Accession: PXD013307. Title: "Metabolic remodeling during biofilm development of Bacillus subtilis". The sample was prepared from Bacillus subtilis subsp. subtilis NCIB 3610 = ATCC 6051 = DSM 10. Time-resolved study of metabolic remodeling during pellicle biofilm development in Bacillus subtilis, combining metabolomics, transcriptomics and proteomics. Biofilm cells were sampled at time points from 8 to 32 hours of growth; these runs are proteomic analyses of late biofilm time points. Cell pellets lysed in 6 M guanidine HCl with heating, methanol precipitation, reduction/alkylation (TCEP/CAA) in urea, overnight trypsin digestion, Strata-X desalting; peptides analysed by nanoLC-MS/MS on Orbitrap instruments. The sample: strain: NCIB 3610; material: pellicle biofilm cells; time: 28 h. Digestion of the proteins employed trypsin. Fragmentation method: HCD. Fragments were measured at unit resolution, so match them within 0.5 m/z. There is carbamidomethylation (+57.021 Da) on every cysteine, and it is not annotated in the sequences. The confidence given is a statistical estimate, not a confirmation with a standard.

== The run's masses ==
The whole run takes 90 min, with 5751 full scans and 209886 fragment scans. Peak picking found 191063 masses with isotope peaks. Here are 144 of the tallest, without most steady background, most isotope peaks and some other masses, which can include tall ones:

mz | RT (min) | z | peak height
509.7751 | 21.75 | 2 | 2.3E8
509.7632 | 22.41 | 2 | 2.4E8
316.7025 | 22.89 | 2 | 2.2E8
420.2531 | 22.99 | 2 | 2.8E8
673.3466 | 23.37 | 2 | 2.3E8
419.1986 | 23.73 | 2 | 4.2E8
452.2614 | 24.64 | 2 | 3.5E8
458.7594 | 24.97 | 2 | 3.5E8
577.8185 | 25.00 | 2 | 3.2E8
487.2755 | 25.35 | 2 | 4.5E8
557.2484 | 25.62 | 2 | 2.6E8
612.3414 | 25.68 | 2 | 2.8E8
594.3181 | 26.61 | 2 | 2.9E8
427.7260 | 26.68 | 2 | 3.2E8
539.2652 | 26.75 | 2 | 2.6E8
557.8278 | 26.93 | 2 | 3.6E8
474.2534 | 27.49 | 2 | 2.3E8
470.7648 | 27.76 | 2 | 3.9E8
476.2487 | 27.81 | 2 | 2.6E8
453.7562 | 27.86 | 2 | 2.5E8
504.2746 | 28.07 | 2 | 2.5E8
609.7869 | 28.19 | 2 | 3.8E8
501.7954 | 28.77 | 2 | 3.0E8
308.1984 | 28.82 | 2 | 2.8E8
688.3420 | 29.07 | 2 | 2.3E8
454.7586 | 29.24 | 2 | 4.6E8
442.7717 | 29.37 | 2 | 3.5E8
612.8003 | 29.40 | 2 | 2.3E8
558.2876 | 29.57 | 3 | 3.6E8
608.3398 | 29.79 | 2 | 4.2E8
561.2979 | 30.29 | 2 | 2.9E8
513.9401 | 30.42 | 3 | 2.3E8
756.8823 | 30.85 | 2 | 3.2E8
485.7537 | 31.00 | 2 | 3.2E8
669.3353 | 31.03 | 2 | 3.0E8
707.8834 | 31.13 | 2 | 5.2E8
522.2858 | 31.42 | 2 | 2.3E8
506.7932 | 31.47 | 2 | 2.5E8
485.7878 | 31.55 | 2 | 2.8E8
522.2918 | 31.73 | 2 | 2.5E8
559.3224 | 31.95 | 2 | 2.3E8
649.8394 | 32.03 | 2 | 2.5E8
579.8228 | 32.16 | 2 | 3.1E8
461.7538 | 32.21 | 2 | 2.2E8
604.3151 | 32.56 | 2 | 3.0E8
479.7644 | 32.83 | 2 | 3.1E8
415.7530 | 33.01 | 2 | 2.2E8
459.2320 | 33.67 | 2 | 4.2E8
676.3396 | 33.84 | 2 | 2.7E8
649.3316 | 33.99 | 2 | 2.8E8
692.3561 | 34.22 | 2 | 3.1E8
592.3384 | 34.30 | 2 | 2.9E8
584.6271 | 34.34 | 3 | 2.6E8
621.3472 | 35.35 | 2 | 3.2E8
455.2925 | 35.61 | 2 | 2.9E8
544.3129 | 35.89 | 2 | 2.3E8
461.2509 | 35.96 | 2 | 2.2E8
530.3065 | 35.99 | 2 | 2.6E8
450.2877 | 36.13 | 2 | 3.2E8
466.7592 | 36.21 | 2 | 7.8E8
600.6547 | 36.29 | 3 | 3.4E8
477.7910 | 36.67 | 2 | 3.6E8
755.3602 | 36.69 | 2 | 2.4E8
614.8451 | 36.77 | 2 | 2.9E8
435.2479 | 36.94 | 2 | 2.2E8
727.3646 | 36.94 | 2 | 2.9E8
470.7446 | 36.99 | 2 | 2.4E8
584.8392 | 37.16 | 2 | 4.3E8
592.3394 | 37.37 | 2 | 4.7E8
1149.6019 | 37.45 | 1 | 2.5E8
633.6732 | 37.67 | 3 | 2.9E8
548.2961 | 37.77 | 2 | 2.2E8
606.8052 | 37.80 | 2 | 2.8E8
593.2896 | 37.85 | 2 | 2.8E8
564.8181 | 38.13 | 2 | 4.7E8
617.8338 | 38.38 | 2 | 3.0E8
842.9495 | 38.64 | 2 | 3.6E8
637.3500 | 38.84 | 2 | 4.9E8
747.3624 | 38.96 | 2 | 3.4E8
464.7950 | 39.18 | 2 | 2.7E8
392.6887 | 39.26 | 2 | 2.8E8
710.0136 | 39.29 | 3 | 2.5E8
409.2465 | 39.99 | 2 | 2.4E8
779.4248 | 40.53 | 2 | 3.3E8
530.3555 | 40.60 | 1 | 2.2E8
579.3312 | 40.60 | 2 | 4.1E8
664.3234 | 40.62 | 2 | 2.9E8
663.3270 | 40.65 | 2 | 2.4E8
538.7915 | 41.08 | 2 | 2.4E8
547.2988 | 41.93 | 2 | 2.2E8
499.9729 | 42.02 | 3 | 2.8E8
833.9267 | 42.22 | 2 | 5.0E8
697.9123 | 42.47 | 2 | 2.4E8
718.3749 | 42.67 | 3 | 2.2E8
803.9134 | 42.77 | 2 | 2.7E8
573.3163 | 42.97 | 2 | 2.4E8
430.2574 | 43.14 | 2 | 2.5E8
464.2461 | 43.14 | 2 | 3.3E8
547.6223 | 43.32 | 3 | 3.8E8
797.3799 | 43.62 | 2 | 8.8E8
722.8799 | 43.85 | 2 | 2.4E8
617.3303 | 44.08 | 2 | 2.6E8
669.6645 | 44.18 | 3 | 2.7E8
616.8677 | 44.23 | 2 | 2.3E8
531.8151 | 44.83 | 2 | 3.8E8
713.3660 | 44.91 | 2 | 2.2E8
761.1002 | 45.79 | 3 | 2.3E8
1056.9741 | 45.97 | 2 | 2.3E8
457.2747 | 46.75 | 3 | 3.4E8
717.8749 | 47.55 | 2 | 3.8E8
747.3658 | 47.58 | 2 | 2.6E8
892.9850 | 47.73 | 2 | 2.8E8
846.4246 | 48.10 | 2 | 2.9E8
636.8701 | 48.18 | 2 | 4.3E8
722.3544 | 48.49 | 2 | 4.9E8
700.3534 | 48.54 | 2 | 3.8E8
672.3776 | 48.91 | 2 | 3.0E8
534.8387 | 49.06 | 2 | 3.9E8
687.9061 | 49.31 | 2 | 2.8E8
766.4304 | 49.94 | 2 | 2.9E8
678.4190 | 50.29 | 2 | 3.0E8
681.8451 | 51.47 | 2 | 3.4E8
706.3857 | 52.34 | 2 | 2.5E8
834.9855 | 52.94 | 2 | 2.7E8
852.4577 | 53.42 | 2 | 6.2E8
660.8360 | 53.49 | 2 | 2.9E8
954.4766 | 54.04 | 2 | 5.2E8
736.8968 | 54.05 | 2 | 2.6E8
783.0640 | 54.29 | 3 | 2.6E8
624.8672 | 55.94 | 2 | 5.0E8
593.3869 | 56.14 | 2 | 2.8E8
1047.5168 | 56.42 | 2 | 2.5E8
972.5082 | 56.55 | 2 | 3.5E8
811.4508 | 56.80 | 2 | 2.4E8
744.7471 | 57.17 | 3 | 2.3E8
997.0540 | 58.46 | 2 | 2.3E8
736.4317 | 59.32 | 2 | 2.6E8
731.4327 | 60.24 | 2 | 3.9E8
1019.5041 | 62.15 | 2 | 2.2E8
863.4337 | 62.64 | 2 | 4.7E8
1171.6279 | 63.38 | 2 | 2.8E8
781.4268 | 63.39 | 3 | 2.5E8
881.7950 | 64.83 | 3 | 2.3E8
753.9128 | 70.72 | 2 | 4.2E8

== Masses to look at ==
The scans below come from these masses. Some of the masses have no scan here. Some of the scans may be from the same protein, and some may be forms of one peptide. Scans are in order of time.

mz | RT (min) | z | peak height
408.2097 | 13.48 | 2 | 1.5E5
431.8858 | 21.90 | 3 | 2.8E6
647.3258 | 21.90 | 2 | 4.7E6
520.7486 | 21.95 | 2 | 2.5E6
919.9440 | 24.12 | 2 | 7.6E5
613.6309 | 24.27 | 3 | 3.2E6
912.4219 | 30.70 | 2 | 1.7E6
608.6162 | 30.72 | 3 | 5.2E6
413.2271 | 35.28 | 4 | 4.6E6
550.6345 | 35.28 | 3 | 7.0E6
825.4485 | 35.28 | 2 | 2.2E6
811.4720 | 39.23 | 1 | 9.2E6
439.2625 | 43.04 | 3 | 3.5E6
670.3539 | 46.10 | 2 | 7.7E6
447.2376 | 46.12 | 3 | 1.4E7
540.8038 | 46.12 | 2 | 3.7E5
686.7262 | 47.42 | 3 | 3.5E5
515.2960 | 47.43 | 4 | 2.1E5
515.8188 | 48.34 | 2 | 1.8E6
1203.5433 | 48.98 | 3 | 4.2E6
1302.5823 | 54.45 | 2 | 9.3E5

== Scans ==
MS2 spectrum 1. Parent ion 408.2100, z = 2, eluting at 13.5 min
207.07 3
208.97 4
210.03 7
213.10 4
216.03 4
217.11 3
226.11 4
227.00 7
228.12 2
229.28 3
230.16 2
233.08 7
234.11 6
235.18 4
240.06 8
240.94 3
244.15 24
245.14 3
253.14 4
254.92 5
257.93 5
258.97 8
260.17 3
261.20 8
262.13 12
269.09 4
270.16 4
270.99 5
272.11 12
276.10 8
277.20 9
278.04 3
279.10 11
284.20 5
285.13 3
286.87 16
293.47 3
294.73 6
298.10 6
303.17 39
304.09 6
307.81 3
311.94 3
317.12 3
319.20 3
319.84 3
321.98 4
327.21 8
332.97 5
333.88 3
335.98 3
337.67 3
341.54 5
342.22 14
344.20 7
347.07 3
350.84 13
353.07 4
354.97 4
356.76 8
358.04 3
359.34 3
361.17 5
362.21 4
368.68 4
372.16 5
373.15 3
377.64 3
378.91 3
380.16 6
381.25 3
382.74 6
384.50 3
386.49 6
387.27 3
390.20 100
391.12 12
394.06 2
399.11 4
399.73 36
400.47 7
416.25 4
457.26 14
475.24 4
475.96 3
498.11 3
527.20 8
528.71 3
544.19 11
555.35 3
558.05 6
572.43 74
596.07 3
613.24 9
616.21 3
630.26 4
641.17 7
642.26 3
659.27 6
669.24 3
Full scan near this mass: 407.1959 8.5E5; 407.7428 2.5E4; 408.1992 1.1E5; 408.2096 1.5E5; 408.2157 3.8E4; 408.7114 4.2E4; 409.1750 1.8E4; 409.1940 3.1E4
Possible identities: unassigned

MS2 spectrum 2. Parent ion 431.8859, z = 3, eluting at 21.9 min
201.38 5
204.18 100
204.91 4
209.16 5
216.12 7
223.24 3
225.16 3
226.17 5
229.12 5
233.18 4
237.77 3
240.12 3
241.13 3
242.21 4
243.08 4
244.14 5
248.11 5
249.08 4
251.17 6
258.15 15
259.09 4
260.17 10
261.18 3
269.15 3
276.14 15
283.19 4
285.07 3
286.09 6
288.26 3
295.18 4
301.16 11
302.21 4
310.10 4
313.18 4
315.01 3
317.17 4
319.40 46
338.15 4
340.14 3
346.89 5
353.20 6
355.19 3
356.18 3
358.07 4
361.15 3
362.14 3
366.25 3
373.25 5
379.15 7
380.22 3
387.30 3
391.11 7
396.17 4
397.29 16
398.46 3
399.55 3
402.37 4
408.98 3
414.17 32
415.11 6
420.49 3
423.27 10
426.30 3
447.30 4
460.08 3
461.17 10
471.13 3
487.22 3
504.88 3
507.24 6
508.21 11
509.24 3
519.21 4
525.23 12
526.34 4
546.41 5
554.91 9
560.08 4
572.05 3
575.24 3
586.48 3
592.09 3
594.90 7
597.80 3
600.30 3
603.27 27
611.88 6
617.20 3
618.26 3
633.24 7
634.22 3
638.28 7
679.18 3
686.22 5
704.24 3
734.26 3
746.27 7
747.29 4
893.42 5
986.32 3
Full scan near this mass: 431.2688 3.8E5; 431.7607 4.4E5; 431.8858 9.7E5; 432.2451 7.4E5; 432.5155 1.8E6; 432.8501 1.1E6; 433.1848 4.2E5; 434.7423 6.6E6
Possible identities: {"ANTNFLNKDEK": 0.99}
Source protein: Adenosine 5'-phosphosulfate reductase 1 (cysH, P94498)
Annotated peaks: y2 (276.14); y3 (391.11); y4 (519.21); y4(2+) (260.17); y5 (633.24); y6 (746.27); y7 (893.42); y9(2+) (554.91); y2-H2O (258.15); y10-NH3(2+) or y10-H2O(2+) (603.27); y5+i (634.22); y6+i (747.29)

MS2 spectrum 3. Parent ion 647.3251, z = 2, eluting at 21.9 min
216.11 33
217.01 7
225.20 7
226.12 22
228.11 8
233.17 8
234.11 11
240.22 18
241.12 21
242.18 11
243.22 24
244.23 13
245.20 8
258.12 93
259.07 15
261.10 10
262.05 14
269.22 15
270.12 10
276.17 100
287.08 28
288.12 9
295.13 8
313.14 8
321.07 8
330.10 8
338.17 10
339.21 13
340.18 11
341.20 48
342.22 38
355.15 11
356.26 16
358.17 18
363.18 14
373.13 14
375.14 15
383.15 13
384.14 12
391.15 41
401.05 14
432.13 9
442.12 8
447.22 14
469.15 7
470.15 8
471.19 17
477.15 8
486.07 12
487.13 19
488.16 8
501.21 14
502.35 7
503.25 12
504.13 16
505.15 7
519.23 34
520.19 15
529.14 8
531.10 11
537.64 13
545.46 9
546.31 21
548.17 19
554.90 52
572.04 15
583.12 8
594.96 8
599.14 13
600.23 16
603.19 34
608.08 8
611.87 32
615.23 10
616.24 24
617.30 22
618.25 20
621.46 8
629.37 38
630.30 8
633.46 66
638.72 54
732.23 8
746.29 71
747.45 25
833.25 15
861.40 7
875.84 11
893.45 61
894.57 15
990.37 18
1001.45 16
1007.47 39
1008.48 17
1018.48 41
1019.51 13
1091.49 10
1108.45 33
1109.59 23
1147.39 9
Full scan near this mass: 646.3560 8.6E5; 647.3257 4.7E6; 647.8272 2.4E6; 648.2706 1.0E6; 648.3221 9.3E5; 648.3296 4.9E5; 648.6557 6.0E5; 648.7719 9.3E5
The same neutral mass as scan 2, at another charge and at about the same time. Recurring here: that scan's y2, y3, y4, y5, y6, y7 and y9(2+).
Possible identities: {"ANTNFLNKDEK": 0.99}
Source protein: Adenosine 5'-phosphosulfate reductase 1 (cysH, P94498)
Annotated peaks: y2 (276.17); y3 (391.15); y4 (519.23); y5 (633.46); y6 (746.29); y7 (893.45); y7(2+) (447.22); y8 (1007.47); y9 (1108.45); y9(2+) (554.90); y10(2+) (611.87); b3 (287.08); b4 (401.05); b5 (548.17); b9 (1018.48); y2-H2O (258.12); y5-H2O (615.23); y5-NH3 (616.24); y9-NH3 (1091.49); b4-H2O (383.15); b9-NH3 (1001.45); a4 or y3-H2O (373.13); precursor-H2O(2+) (638.72); y4+i (520.19); y6+i (747.45); y7+i (894.57); y8+i (1008.48); b9+i (1019.51); y9+i (1109.59)

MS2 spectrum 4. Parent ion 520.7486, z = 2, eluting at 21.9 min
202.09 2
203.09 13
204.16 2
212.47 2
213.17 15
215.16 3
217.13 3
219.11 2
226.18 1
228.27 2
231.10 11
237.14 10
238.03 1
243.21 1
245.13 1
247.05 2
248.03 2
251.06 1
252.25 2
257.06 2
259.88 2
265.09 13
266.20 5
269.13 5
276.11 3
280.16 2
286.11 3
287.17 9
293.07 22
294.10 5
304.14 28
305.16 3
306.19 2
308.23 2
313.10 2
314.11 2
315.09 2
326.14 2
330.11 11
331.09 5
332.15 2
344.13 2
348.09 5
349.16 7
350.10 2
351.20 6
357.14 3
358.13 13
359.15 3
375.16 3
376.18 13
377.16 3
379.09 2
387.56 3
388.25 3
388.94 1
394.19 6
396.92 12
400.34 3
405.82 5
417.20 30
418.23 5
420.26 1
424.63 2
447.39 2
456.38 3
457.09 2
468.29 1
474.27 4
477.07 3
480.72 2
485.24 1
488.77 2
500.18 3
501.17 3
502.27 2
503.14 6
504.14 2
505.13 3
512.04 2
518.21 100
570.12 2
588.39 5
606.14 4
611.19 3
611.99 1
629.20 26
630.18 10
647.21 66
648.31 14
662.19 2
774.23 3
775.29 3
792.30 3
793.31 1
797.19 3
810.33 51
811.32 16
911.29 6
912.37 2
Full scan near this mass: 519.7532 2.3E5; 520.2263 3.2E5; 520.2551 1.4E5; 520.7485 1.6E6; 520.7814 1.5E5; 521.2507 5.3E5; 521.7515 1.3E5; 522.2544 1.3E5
Possible identities: {"ETYETIER": 0.99}
Source protein: Adenosine 5'-phosphosulfate reductase 1 (cysH, P94498)
Annotated peaks: y2 (304.14); y3 (417.20); y4 (518.21); y5 (647.21); y6 (810.33); b2 (231.10); b3 (394.19); y2-H2O (286.11); y2-NH3 (287.17); y4-H2O (500.18); y5-H2O (629.20); y6-H2O (792.30); b2-H2O (213.17); b3-H2O (376.18); b4-H2O (505.13); b5-H2O (606.14); a2 (203.09); b3-H2O+i (377.16); y3+i (418.23); y5-H2O+i (630.18); y5+i (648.31); y6+i (811.32)

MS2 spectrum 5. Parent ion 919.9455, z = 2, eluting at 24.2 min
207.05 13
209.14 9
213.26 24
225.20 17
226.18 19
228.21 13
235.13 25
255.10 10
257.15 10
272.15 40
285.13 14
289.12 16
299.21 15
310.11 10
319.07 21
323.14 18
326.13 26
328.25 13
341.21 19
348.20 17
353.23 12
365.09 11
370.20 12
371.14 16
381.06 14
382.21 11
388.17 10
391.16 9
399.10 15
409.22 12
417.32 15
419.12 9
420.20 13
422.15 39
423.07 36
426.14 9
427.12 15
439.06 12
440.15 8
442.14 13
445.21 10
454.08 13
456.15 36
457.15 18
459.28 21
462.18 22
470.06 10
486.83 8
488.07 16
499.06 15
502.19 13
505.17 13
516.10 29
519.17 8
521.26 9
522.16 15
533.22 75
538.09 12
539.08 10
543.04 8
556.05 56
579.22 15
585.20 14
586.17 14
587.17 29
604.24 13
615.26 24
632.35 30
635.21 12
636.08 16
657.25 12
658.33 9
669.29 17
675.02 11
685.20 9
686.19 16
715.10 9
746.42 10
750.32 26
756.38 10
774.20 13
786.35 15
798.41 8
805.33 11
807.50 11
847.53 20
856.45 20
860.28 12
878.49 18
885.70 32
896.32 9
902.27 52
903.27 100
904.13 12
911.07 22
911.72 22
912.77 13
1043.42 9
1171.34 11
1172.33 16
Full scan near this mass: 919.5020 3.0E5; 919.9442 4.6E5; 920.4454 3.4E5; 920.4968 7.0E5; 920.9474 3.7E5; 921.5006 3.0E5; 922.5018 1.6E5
Possible identities: {"KPDLTLEEQAEEHGDK": 0.95}
Source protein: Adenosine 5'-phosphosulfate reductase 1 (cysH, P94498)
Annotated peaks: y3 (319.07); y4 (456.15); y5 (585.20); y10 (1171.34); y14(2+) (807.50); b2 (226.18); b3 (341.21); b4 (454.08); b2-NH3 (209.14); b3-H2O (323.14); b5-NH3 (538.09); a4 (426.14); precursor-H2O(2+) (911.07)

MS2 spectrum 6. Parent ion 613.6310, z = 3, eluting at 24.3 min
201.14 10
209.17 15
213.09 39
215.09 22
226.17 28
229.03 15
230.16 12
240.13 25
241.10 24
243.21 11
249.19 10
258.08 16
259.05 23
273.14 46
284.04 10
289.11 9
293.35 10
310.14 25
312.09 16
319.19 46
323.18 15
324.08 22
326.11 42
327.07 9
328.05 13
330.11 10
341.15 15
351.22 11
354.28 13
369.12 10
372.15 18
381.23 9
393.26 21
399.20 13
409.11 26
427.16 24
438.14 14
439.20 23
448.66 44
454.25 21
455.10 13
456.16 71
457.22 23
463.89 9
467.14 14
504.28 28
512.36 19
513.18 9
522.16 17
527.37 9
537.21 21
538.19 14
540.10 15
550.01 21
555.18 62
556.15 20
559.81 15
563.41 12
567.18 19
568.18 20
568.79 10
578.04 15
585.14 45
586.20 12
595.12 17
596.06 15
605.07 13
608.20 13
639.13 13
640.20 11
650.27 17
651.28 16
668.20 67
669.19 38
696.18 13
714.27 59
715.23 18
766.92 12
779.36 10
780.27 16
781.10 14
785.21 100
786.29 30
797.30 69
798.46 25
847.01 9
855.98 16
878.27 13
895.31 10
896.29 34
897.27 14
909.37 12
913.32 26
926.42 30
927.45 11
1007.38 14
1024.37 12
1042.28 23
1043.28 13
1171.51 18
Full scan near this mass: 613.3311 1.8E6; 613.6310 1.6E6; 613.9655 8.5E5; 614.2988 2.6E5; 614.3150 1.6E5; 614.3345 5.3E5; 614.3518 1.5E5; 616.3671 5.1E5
Same neutral mass as scan 5, at another charge and at about the same time. Recurring here: scan 5's b2, b3, b4, y3, y4, y5 and y10.
Possible identities: {"KPDLTLEEQAEEHGDK": 0.99}
Source protein: Adenosine 5'-phosphosulfate reductase 1 (cysH, P94498)
Annotated peaks: y3 (319.19); y4 (456.16); y5 (585.14); y6 (714.27); y7 (785.21); y8 (913.32); y9 (1042.28); y10 (1171.51); y15(2+) (855.98); b2 (226.17); b3 (341.15); b4 (454.25); b5 (555.18); b6 (668.20); b7 (797.30); b7(2+) (399.20); b8 (926.42); b8(2+) (463.89); b10(2+) (563.41); b5-H2O (537.21); b6-H2O (650.27); b7-H2O (779.36); b15(2+) or y15-H2O(2+) (847.01); b5+i (556.15); b6+i (669.19); y6+i (715.23); y7+i (786.29); b7+i (798.46); b8+i (927.45); y9+i (1043.28)

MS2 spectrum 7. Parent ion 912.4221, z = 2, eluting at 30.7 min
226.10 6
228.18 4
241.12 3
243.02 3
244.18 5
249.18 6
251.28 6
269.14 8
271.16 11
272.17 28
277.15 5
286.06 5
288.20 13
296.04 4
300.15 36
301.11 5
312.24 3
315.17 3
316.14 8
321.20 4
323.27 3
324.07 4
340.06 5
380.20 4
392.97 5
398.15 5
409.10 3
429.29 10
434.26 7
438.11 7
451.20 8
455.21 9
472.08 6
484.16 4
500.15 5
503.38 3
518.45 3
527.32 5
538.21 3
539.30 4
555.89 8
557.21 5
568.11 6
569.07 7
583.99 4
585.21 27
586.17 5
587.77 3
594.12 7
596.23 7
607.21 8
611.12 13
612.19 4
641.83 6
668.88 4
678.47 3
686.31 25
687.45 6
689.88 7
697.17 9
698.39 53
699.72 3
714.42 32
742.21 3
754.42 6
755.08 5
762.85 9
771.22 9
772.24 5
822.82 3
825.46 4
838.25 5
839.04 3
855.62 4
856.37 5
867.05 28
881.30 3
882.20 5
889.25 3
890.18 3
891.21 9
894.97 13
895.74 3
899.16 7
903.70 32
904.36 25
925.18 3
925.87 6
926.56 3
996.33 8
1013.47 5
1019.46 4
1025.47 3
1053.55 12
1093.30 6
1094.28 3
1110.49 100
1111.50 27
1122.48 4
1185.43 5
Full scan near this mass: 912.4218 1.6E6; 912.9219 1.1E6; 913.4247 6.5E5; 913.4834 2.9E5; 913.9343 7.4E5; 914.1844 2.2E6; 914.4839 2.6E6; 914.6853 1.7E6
Possible identities: {"LWEREPNQCCYLR": 0.99}
Source protein: Adenosine 5'-phosphosulfate reductase 1 (cysH, P94498)
Annotated peaks: y2 (288.20); y3 (451.20); y4 (611.12); y5 (771.22); y7 (1013.47); y8 (1110.49); y8(2+) (555.89); y10(2+) (698.39); y11(2+) (762.85); b2 (300.15); b3 (429.29); b4 (585.21); b5 (714.42); b8 (1053.55); b9(2+) (607.21); y2-NH3 (271.16); y3-NH3 (434.26); y7-NH3 (996.33); b5-NH3 (697.17); a2 (272.17); a5 (686.31); precursor-H2O(2+) (903.70); precursor-NH3(2+) (904.36); b4+i (586.17); y4+i (612.19); y5+i (772.24); y8+i (1111.50)

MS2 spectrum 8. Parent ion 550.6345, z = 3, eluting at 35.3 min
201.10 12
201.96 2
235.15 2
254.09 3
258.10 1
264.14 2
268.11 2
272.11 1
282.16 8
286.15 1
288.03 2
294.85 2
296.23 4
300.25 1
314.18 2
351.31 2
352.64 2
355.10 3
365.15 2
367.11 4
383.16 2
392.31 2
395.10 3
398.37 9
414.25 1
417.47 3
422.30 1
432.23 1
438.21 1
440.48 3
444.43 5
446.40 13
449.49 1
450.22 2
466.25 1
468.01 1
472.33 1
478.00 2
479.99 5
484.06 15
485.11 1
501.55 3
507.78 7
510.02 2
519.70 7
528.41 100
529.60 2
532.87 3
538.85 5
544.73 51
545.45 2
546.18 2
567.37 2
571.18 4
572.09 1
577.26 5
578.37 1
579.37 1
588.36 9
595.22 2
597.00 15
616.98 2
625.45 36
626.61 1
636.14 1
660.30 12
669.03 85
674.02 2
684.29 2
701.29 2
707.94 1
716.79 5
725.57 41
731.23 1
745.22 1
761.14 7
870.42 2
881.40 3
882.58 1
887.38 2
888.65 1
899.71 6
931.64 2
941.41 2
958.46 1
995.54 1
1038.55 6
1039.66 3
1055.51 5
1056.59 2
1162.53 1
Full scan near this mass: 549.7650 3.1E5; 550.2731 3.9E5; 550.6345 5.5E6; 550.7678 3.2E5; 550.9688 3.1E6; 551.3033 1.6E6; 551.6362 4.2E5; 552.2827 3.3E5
Possible identities: {"EALSGHPAWLSGLRR": 0.99}
Source protein: Adenosine 5'-phosphosulfate reductase 1 (cysH, P94498)
Annotated peaks: y5 (588.36); y6 (701.29); y8(2+) (479.99); y9 (1055.51); y9(2+) (528.41); y10(2+) (597.00); y10(3+) (398.37); y11(2+) (625.45); y12(2+) (669.03); y12(3+) (446.40); y13(2+) (725.57); y13(3+) (484.06); y14(2+) (761.14); b2 (201.10); b13(2+) (660.30); b3-H2O (296.23); b4-H2O (383.16); b6-H2O (577.26); precursor-H2O(3+) (544.73); b6-H2O+i (578.37); y9+i (1056.59)

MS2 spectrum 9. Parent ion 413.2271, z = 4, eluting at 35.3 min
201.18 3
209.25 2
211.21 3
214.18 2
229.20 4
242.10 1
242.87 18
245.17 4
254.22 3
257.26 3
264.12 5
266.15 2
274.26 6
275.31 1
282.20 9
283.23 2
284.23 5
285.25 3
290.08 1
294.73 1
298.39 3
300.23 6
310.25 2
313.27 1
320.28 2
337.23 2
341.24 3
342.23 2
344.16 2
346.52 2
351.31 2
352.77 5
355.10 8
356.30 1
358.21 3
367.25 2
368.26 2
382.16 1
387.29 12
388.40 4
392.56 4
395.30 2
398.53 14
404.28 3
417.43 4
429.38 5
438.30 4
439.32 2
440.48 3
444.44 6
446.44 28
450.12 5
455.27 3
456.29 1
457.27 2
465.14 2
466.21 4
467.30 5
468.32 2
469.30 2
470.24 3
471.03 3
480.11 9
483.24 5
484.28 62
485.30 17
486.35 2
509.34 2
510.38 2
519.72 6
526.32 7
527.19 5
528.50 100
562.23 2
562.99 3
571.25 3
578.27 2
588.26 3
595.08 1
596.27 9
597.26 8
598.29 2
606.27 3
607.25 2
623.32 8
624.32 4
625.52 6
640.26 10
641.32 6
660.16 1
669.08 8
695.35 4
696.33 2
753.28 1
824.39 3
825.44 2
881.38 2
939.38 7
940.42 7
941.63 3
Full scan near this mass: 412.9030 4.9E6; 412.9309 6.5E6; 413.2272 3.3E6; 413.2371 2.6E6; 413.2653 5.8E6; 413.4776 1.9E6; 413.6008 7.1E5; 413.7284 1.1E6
The same neutral mass as scan 8, at another charge and at about the same time. Shared peaks include scan 8's b2, y8(2+), y9(2+), y10(3+), y12(3+) and y13(3+).
Possible identities: {"EALSGHPAWLSGLRR": 0.99}
Source protein: Adenosine 5'-phosphosulfate reductase 1 (cysH, P94498)
Annotated peaks: y8(2+) (480.11); y9(2+) (528.50); y10(3+) (398.53); y12(3+) (446.44); y13(3+) (484.28); b2 (201.18)

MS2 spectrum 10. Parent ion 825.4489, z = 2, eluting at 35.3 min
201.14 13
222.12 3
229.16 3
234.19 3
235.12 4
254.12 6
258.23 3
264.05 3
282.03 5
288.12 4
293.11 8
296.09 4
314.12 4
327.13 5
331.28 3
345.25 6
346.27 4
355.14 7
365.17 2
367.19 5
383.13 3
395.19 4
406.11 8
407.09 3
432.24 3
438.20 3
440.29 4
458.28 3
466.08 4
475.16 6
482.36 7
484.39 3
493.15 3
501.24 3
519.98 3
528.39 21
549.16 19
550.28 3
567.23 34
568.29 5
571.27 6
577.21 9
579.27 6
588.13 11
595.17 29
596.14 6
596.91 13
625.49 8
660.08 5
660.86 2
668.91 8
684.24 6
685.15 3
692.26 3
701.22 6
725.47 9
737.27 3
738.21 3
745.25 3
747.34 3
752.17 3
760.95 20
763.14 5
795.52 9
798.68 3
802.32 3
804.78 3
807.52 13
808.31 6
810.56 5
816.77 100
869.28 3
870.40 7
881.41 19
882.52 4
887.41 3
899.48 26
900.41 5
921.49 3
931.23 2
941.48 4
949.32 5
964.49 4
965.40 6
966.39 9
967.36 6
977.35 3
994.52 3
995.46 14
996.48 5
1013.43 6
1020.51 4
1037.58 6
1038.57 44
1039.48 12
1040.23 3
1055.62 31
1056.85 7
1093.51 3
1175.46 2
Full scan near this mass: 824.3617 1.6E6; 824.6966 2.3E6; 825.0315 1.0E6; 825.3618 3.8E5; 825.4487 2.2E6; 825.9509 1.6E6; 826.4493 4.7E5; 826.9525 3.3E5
Same neutral mass as scan 8, at another charge and at about the same time. Shared peaks include scan 8's b2, y5, y9, y9(2+), y10(2+), y11(2+), y13(2+) and y14(2+).
Possible identities: {"EALSGHPAWLSGLRR": 0.99}
Source protein: Adenosine 5'-phosphosulfate reductase 1 (cysH, P94498)
Annotated peaks: y2 (331.28); y4 (501.24); y5 (588.13); y7 (887.41); y9 (1055.62); y9(2+) (528.39); y10(2+) (596.91); y11(2+) (625.49); y13(2+) (725.47); y14(2+) (760.95); b2 (201.14); b5 (458.28); b6 (595.17); b7 (692.26); b9 (949.32); y5-NH3 (571.27); y7-NH3 (870.40); y8-NH3 (941.48); y9-H2O (1037.58); y9-NH3 (1038.57); b3-H2O (296.09); b4-H2O (383.13); b5-H2O (440.29); b6-H2O (577.21); b8-H2O (745.25); a6 (567.23); precursor-H2O(2+) (816.77); b6+i (596.14); y9-NH3+i (1039.48)

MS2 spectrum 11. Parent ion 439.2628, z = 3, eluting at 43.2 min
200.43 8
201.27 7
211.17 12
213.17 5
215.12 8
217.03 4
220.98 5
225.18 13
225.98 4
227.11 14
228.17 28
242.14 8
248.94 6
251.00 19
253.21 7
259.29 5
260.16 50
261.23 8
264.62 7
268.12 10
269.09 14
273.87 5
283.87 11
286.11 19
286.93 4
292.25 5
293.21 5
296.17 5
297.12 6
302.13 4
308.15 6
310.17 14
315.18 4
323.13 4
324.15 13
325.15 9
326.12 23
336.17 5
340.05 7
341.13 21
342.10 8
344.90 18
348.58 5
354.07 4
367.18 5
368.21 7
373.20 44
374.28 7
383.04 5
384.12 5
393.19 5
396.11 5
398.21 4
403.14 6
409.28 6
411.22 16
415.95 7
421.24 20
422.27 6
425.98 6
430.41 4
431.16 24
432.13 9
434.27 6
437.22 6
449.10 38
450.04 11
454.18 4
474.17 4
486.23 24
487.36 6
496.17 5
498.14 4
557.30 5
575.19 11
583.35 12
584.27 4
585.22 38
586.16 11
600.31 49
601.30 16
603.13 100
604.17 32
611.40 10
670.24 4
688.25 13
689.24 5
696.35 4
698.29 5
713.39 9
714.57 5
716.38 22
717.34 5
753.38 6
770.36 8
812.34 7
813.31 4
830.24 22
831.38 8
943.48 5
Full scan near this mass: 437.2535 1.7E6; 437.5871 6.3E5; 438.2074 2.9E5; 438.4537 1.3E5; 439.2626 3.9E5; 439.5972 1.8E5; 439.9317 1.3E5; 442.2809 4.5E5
Possible identities: {"ERYPGLNIILK": 0.99}
Source protein: Adenosine 5'-phosphosulfate reductase 1 (cysH, P94498)
Annotated peaks: y2 (260.16); y3 (373.20); y4 (486.23); y5 (600.31); y6 (713.39); y7 (770.36); b2 (286.11); b3 (449.10); b3(2+) (225.18); b5 (603.13); b6 (716.38); b7 (830.24); b8 (943.48); b10(2+) (585.22); b2-H2O (268.12); b2-NH3 (269.09); b3-H2O (431.16); a3 (421.24); y3+i (374.28); b3+i (450.04); y4+i (487.36); y5+i (601.30); b5+i (604.17); y6+i (714.57); b6+i (717.34); b7+i (831.38)

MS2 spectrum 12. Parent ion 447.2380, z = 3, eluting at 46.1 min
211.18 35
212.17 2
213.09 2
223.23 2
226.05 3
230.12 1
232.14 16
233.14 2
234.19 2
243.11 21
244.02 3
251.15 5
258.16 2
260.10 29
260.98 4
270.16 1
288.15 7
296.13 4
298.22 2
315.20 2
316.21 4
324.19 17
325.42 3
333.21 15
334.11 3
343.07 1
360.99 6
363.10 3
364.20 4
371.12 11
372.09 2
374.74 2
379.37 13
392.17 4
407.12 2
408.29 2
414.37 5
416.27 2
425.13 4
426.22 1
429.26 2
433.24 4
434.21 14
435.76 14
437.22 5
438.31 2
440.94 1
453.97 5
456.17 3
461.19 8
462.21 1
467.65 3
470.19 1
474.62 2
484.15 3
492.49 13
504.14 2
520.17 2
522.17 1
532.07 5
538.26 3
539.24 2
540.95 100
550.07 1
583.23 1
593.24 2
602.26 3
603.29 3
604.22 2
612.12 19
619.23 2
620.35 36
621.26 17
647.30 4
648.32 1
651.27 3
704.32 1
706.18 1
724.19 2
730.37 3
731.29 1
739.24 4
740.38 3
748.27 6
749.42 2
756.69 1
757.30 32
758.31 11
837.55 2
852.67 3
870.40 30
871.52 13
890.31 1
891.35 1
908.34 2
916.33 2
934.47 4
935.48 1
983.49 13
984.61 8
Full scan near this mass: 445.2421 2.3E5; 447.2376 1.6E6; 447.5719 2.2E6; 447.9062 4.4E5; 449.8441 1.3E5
Possible identities: {"VCPLIHWTWK": 0.99}
Source protein: Adenosine 5'-phosphosulfate reductase 1 (cysH, P94498)
Annotated peaks: y2 (333.21); y3 (434.21); y4 (620.35); y5 (757.30); y5(2+) (379.37); y6 (870.40); y6(2+) (435.76); y7 (983.49); y7(2+) (492.49); y8(2+) (540.95); b2 (260.10); y2-H2O (315.20); y4-H2O (602.26); a2 (232.14); y4+i (621.26); y5+i (758.31); y6+i (871.52); y7+i (984.61)

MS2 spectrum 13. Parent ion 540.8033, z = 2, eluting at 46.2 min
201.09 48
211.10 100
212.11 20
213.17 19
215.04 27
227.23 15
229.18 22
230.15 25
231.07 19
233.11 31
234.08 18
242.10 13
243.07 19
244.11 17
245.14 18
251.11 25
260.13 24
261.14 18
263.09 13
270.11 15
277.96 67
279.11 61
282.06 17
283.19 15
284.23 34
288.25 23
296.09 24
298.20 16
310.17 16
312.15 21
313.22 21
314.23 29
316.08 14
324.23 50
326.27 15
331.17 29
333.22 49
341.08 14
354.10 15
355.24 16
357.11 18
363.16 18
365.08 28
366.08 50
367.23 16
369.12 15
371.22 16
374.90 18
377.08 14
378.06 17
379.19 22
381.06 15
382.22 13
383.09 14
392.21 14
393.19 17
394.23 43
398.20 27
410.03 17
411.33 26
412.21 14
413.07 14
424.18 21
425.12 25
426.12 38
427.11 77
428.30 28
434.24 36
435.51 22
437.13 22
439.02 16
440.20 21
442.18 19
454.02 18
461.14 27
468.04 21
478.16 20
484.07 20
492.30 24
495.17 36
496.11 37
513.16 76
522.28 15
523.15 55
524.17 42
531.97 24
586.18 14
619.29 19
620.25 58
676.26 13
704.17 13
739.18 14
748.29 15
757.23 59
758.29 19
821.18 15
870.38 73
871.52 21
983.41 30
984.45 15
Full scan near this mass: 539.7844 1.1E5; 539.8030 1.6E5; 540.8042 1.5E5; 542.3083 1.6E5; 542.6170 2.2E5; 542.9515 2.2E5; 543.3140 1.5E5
Compared with scan 12, this peptide measures about 259.10 Da lighter. The two peak together, so the shorter may have broken off the longer in the ion source. Shared peaks include that scan's y2, y3, y4, y5, y6 and y7.
Possible identities: {"PLIHWTWK": 0.99}
Source protein: Adenosine 5'-phosphosulfate reductase 1 (cysH, P94498)
Annotated peaks: y2 (333.22); y3 (434.24); y4 (620.25); y5 (757.23); y6 (870.38); y7 (983.41); b2 (211.10); b3 (324.23); b4 (461.14); b6 (748.29); a3 (296.09); precursor-H2O(2+) (531.97); y5+i (758.29); y6+i (871.52); y7+i (984.45)

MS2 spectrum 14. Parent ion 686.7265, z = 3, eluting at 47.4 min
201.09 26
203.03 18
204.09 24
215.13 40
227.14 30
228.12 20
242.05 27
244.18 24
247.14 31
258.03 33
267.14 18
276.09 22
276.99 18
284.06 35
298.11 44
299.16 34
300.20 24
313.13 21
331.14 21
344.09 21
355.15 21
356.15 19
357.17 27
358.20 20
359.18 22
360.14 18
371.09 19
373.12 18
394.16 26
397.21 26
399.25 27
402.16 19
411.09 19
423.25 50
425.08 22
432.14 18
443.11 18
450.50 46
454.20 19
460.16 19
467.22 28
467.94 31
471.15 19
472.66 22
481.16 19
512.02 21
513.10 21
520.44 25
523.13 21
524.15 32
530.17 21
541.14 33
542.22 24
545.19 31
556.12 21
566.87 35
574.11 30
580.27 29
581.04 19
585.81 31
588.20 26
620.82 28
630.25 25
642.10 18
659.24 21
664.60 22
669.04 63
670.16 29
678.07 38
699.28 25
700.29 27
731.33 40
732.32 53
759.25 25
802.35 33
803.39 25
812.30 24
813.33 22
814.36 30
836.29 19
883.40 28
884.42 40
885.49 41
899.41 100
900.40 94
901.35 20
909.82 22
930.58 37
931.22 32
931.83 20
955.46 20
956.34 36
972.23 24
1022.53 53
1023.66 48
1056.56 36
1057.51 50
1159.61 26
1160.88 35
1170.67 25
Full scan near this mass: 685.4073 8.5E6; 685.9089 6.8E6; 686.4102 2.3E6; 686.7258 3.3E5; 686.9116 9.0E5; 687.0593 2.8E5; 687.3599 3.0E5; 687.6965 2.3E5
Possible identities: {"VVPLREALSGHPAWLSGLR": 0.60}
Source protein: Adenosine 5'-phosphosulfate reductase 1 (cysH, P94498), if the peptide is right
Annotated peaks: y4 (432.14); y5 (545.19); y6 (731.33); y7 (802.35); y8 (899.41); y17(2+) (930.58); b10 (1022.53); b10(2+) (512.02); b11 (1159.61); b11(2+) (580.27); b13(2+) (664.60); b15(2+) (814.36)

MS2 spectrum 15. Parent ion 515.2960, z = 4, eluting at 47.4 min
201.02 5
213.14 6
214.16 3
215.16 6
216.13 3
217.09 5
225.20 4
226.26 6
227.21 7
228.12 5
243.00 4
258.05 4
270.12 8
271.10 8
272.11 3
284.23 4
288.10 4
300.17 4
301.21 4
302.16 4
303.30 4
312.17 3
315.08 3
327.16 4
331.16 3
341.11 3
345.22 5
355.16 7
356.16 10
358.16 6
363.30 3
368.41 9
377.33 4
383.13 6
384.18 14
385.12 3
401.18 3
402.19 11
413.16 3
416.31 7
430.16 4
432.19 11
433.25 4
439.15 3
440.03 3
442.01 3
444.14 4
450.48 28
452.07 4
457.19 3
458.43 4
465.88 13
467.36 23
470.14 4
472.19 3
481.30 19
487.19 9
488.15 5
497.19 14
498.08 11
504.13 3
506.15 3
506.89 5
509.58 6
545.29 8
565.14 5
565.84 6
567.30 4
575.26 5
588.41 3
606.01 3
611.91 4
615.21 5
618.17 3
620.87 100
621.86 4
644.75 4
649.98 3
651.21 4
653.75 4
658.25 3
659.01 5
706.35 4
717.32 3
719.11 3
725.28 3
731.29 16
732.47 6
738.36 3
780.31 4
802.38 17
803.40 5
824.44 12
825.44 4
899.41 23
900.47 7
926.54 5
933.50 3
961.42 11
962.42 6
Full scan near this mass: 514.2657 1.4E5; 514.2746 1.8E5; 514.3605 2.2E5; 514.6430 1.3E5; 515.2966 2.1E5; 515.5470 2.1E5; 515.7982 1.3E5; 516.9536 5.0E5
Possible identities: {"VVPLREALSGHPAWLSGLR": 0.95}
Source protein: Adenosine 5'-phosphosulfate reductase 1 (cysH, P94498)
Annotated peaks: y2 (288.10); y3 (345.22); y4 (432.19); y5 (545.29); y6 (731.29); y7 (802.38); y7(2+) (402.19); y8 (899.41); y8(2+) (450.48); y17(3+) (620.87); y4+i (433.25); y6+i (732.47); y7+i (803.40); y8+i (900.47)

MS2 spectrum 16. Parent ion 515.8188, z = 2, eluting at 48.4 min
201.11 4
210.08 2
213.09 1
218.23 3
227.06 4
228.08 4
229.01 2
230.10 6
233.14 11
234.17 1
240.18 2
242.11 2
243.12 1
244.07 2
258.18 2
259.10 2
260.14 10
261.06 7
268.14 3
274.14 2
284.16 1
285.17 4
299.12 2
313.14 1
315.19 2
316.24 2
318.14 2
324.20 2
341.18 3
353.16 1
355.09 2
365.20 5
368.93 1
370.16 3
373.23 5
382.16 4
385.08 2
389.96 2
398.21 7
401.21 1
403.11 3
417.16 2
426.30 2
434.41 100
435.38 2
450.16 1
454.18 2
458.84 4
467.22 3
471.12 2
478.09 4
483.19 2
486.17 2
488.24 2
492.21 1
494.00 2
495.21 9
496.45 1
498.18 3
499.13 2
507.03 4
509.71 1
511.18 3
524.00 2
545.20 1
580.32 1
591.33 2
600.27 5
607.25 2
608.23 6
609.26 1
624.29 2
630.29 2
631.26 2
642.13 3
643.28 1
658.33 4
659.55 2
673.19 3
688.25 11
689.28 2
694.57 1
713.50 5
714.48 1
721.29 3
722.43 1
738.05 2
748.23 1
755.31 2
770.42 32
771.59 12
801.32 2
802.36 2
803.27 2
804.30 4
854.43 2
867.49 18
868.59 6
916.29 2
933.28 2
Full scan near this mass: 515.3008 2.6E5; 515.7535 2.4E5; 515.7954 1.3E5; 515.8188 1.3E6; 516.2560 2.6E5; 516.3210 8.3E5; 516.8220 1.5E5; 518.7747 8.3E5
Compared with scan 11, this peptide measures about 285.14 Da lighter. Shared peaks include scan 11's y2, y3, y5, y6 and y7. Shifted by that mass: scan 11's b5 to 318.14 (b3 here), b8 to 658.33 (b6 here).
Possible identities: {"YPGLNIILK": 0.99}
Source protein: Adenosine 5'-phosphosulfate reductase 1 (cysH, P94498)
Annotated peaks: y2 (260.14); y3 (373.23); y5 (600.27); y6 (713.50); y7 (770.42); y8 (867.49); y8(2+) (434.41); b3 (318.14); b6 (658.33); y2-H2O (242.11); a2 (233.14); a6 (630.29); y6+i (714.48); y7+i (771.59); y8+i (868.59)

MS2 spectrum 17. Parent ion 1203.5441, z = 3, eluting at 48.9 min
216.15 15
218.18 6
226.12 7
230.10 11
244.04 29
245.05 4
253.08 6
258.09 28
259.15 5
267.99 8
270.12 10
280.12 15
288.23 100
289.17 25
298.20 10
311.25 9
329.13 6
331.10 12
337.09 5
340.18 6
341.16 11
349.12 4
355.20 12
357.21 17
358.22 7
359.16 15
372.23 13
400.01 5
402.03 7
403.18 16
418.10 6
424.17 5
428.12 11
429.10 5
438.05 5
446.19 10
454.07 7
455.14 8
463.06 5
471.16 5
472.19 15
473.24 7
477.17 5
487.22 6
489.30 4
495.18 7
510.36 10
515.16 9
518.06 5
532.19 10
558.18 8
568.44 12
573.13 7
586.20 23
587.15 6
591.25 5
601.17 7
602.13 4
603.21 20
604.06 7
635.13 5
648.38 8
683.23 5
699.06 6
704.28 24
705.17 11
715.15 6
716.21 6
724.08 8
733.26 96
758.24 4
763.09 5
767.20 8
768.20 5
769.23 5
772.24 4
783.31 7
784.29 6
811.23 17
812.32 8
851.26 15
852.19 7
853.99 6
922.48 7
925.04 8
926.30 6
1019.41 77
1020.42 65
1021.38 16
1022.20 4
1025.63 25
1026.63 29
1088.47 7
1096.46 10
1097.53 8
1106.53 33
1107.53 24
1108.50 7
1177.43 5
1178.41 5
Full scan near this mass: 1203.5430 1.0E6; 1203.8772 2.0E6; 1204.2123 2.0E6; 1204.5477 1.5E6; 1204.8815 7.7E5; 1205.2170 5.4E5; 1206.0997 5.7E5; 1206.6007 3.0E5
Possible identities: {"NELDYNPLHDQGYPSIGCAPCTSPAFTAEDLR": 0.99}
Source protein: Adenosine 5'-phosphosulfate reductase 1 (cysH, P94498)
Annotated peaks: y2 (288.23); y3 (403.18); y4 (532.19); y5 (603.21); y6 (704.28); y7 (851.26); y8 (922.48); y9 (1019.41); y9(2+) (510.36); y10 (1106.53); y13(2+) (733.26); y19(2+) (1025.63); b2 (244.04); b3 (357.21); b4 (472.19); b5 (635.13); b9 (1096.46); y2-H2O (270.12); y4-NH3 (515.16); y5-NH3 (586.20); y10-H2O (1088.47); b4-NH3 (455.14); a3 (329.13); y5-NH3+i (587.15); y5+i (604.06); y6+i (705.17); y7+i (852.19); b9+i (1097.53); y10+i (1107.53)

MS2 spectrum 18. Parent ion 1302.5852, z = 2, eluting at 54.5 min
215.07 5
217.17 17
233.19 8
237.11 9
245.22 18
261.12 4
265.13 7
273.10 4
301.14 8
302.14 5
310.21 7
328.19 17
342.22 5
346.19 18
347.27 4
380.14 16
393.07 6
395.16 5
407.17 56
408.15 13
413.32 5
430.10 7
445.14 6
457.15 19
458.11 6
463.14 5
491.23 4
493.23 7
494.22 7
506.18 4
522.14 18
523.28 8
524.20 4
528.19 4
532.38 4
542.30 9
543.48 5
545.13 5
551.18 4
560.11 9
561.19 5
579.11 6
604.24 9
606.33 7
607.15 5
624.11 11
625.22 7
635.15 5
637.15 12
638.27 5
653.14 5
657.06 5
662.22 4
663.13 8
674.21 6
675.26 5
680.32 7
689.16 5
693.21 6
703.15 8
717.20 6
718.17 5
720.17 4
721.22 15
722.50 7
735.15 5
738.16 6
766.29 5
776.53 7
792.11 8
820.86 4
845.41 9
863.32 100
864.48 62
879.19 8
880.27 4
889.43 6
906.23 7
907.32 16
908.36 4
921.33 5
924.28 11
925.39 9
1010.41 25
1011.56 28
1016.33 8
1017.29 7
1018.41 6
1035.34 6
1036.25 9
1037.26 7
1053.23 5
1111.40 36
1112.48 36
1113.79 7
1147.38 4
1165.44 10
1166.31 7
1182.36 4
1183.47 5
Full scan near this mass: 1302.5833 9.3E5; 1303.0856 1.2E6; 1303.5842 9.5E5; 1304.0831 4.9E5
Possible identities: {"MLTYDNWEEPTITFPEDDPYK": 0.99}
Source protein: Adenosine 5'-phosphosulfate reductase 1 (cysH, P94498)
Annotated peaks: y2 (310.21); y3 (407.17); y4 (522.14); y5 (637.15); y6 (766.29); y7 (863.32); y8 (1010.41); y9 (1111.40); b2 (245.22); b3 (346.19); b5 (624.11); b6 (738.16); b7 (924.28); b9 (1182.36); b3-H2O (328.19); b4-H2O (491.23); b6-H2O (720.17); b6-NH3 (721.22); b7-H2O (906.23); b7-NH3 (907.32); b8-H2O (1035.34); b8-NH3 (1036.25); b9-NH3 (1165.44); a2 (217.17); y3+i (408.15); y4+i (523.28); y5+i (638.27); y7+i (864.48); b7-NH3+i (908.36); b8-NH3+i (1037.26); b9-NH3+i (1166.31)

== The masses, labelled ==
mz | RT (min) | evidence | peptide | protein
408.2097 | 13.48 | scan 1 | unknown | -
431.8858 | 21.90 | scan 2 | ANTNFLNKDEK | cysH
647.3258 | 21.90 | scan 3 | ANTNFLNKDEK | cysH
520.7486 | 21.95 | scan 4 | ETYETIER | cysH
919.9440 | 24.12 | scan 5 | KPDLTLEEQAEEHGDK | cysH
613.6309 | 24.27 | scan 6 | KPDLTLEEQAEEHGDK | cysH
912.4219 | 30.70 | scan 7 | LWEREPNQCCYLR | cysH
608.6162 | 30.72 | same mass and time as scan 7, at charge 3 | LWEREPNQCCYLR | cysH
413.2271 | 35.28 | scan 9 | EALSGHPAWLSGLRR | cysH
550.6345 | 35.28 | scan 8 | EALSGHPAWLSGLRR | cysH
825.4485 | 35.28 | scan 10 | EALSGHPAWLSGLRR | cysH
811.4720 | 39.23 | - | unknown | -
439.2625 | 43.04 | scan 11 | ERYPGLNIILK | cysH
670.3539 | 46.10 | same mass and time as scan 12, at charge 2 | VCPLIHWTWK | cysH
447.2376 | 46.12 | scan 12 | VCPLIHWTWK | cysH
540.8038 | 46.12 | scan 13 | PLIHWTWK | cysH
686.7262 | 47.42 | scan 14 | VVPLREALSGHPAWLSGLR (uncertain) | cysH, if the peptide is right
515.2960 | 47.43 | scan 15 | VVPLREALSGHPAWLSGLR | cysH
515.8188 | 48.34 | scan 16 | YPGLNIILK | cysH
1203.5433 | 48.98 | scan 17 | NELDYNPLHDQGYPSIGCAPCTSPAFTAEDLR | cysH
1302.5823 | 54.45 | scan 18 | MLTYDNWEEPTITFPEDDPYK | cysH

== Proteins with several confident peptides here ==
- Scans 2, 3, 4, 5, 6, 7, 8, 9, 10, 11, 12, 13, 15, 16, 17 and 18: 12 peptides of Adenosine 5'-phosphosulfate reductase 1 (cysH, P94498). These scans cover residues 1-21, 75-82, 85-124, 126-145, 152-162, 168-177 and 186-217 of its 233 residues. Scan 14 may belong here too.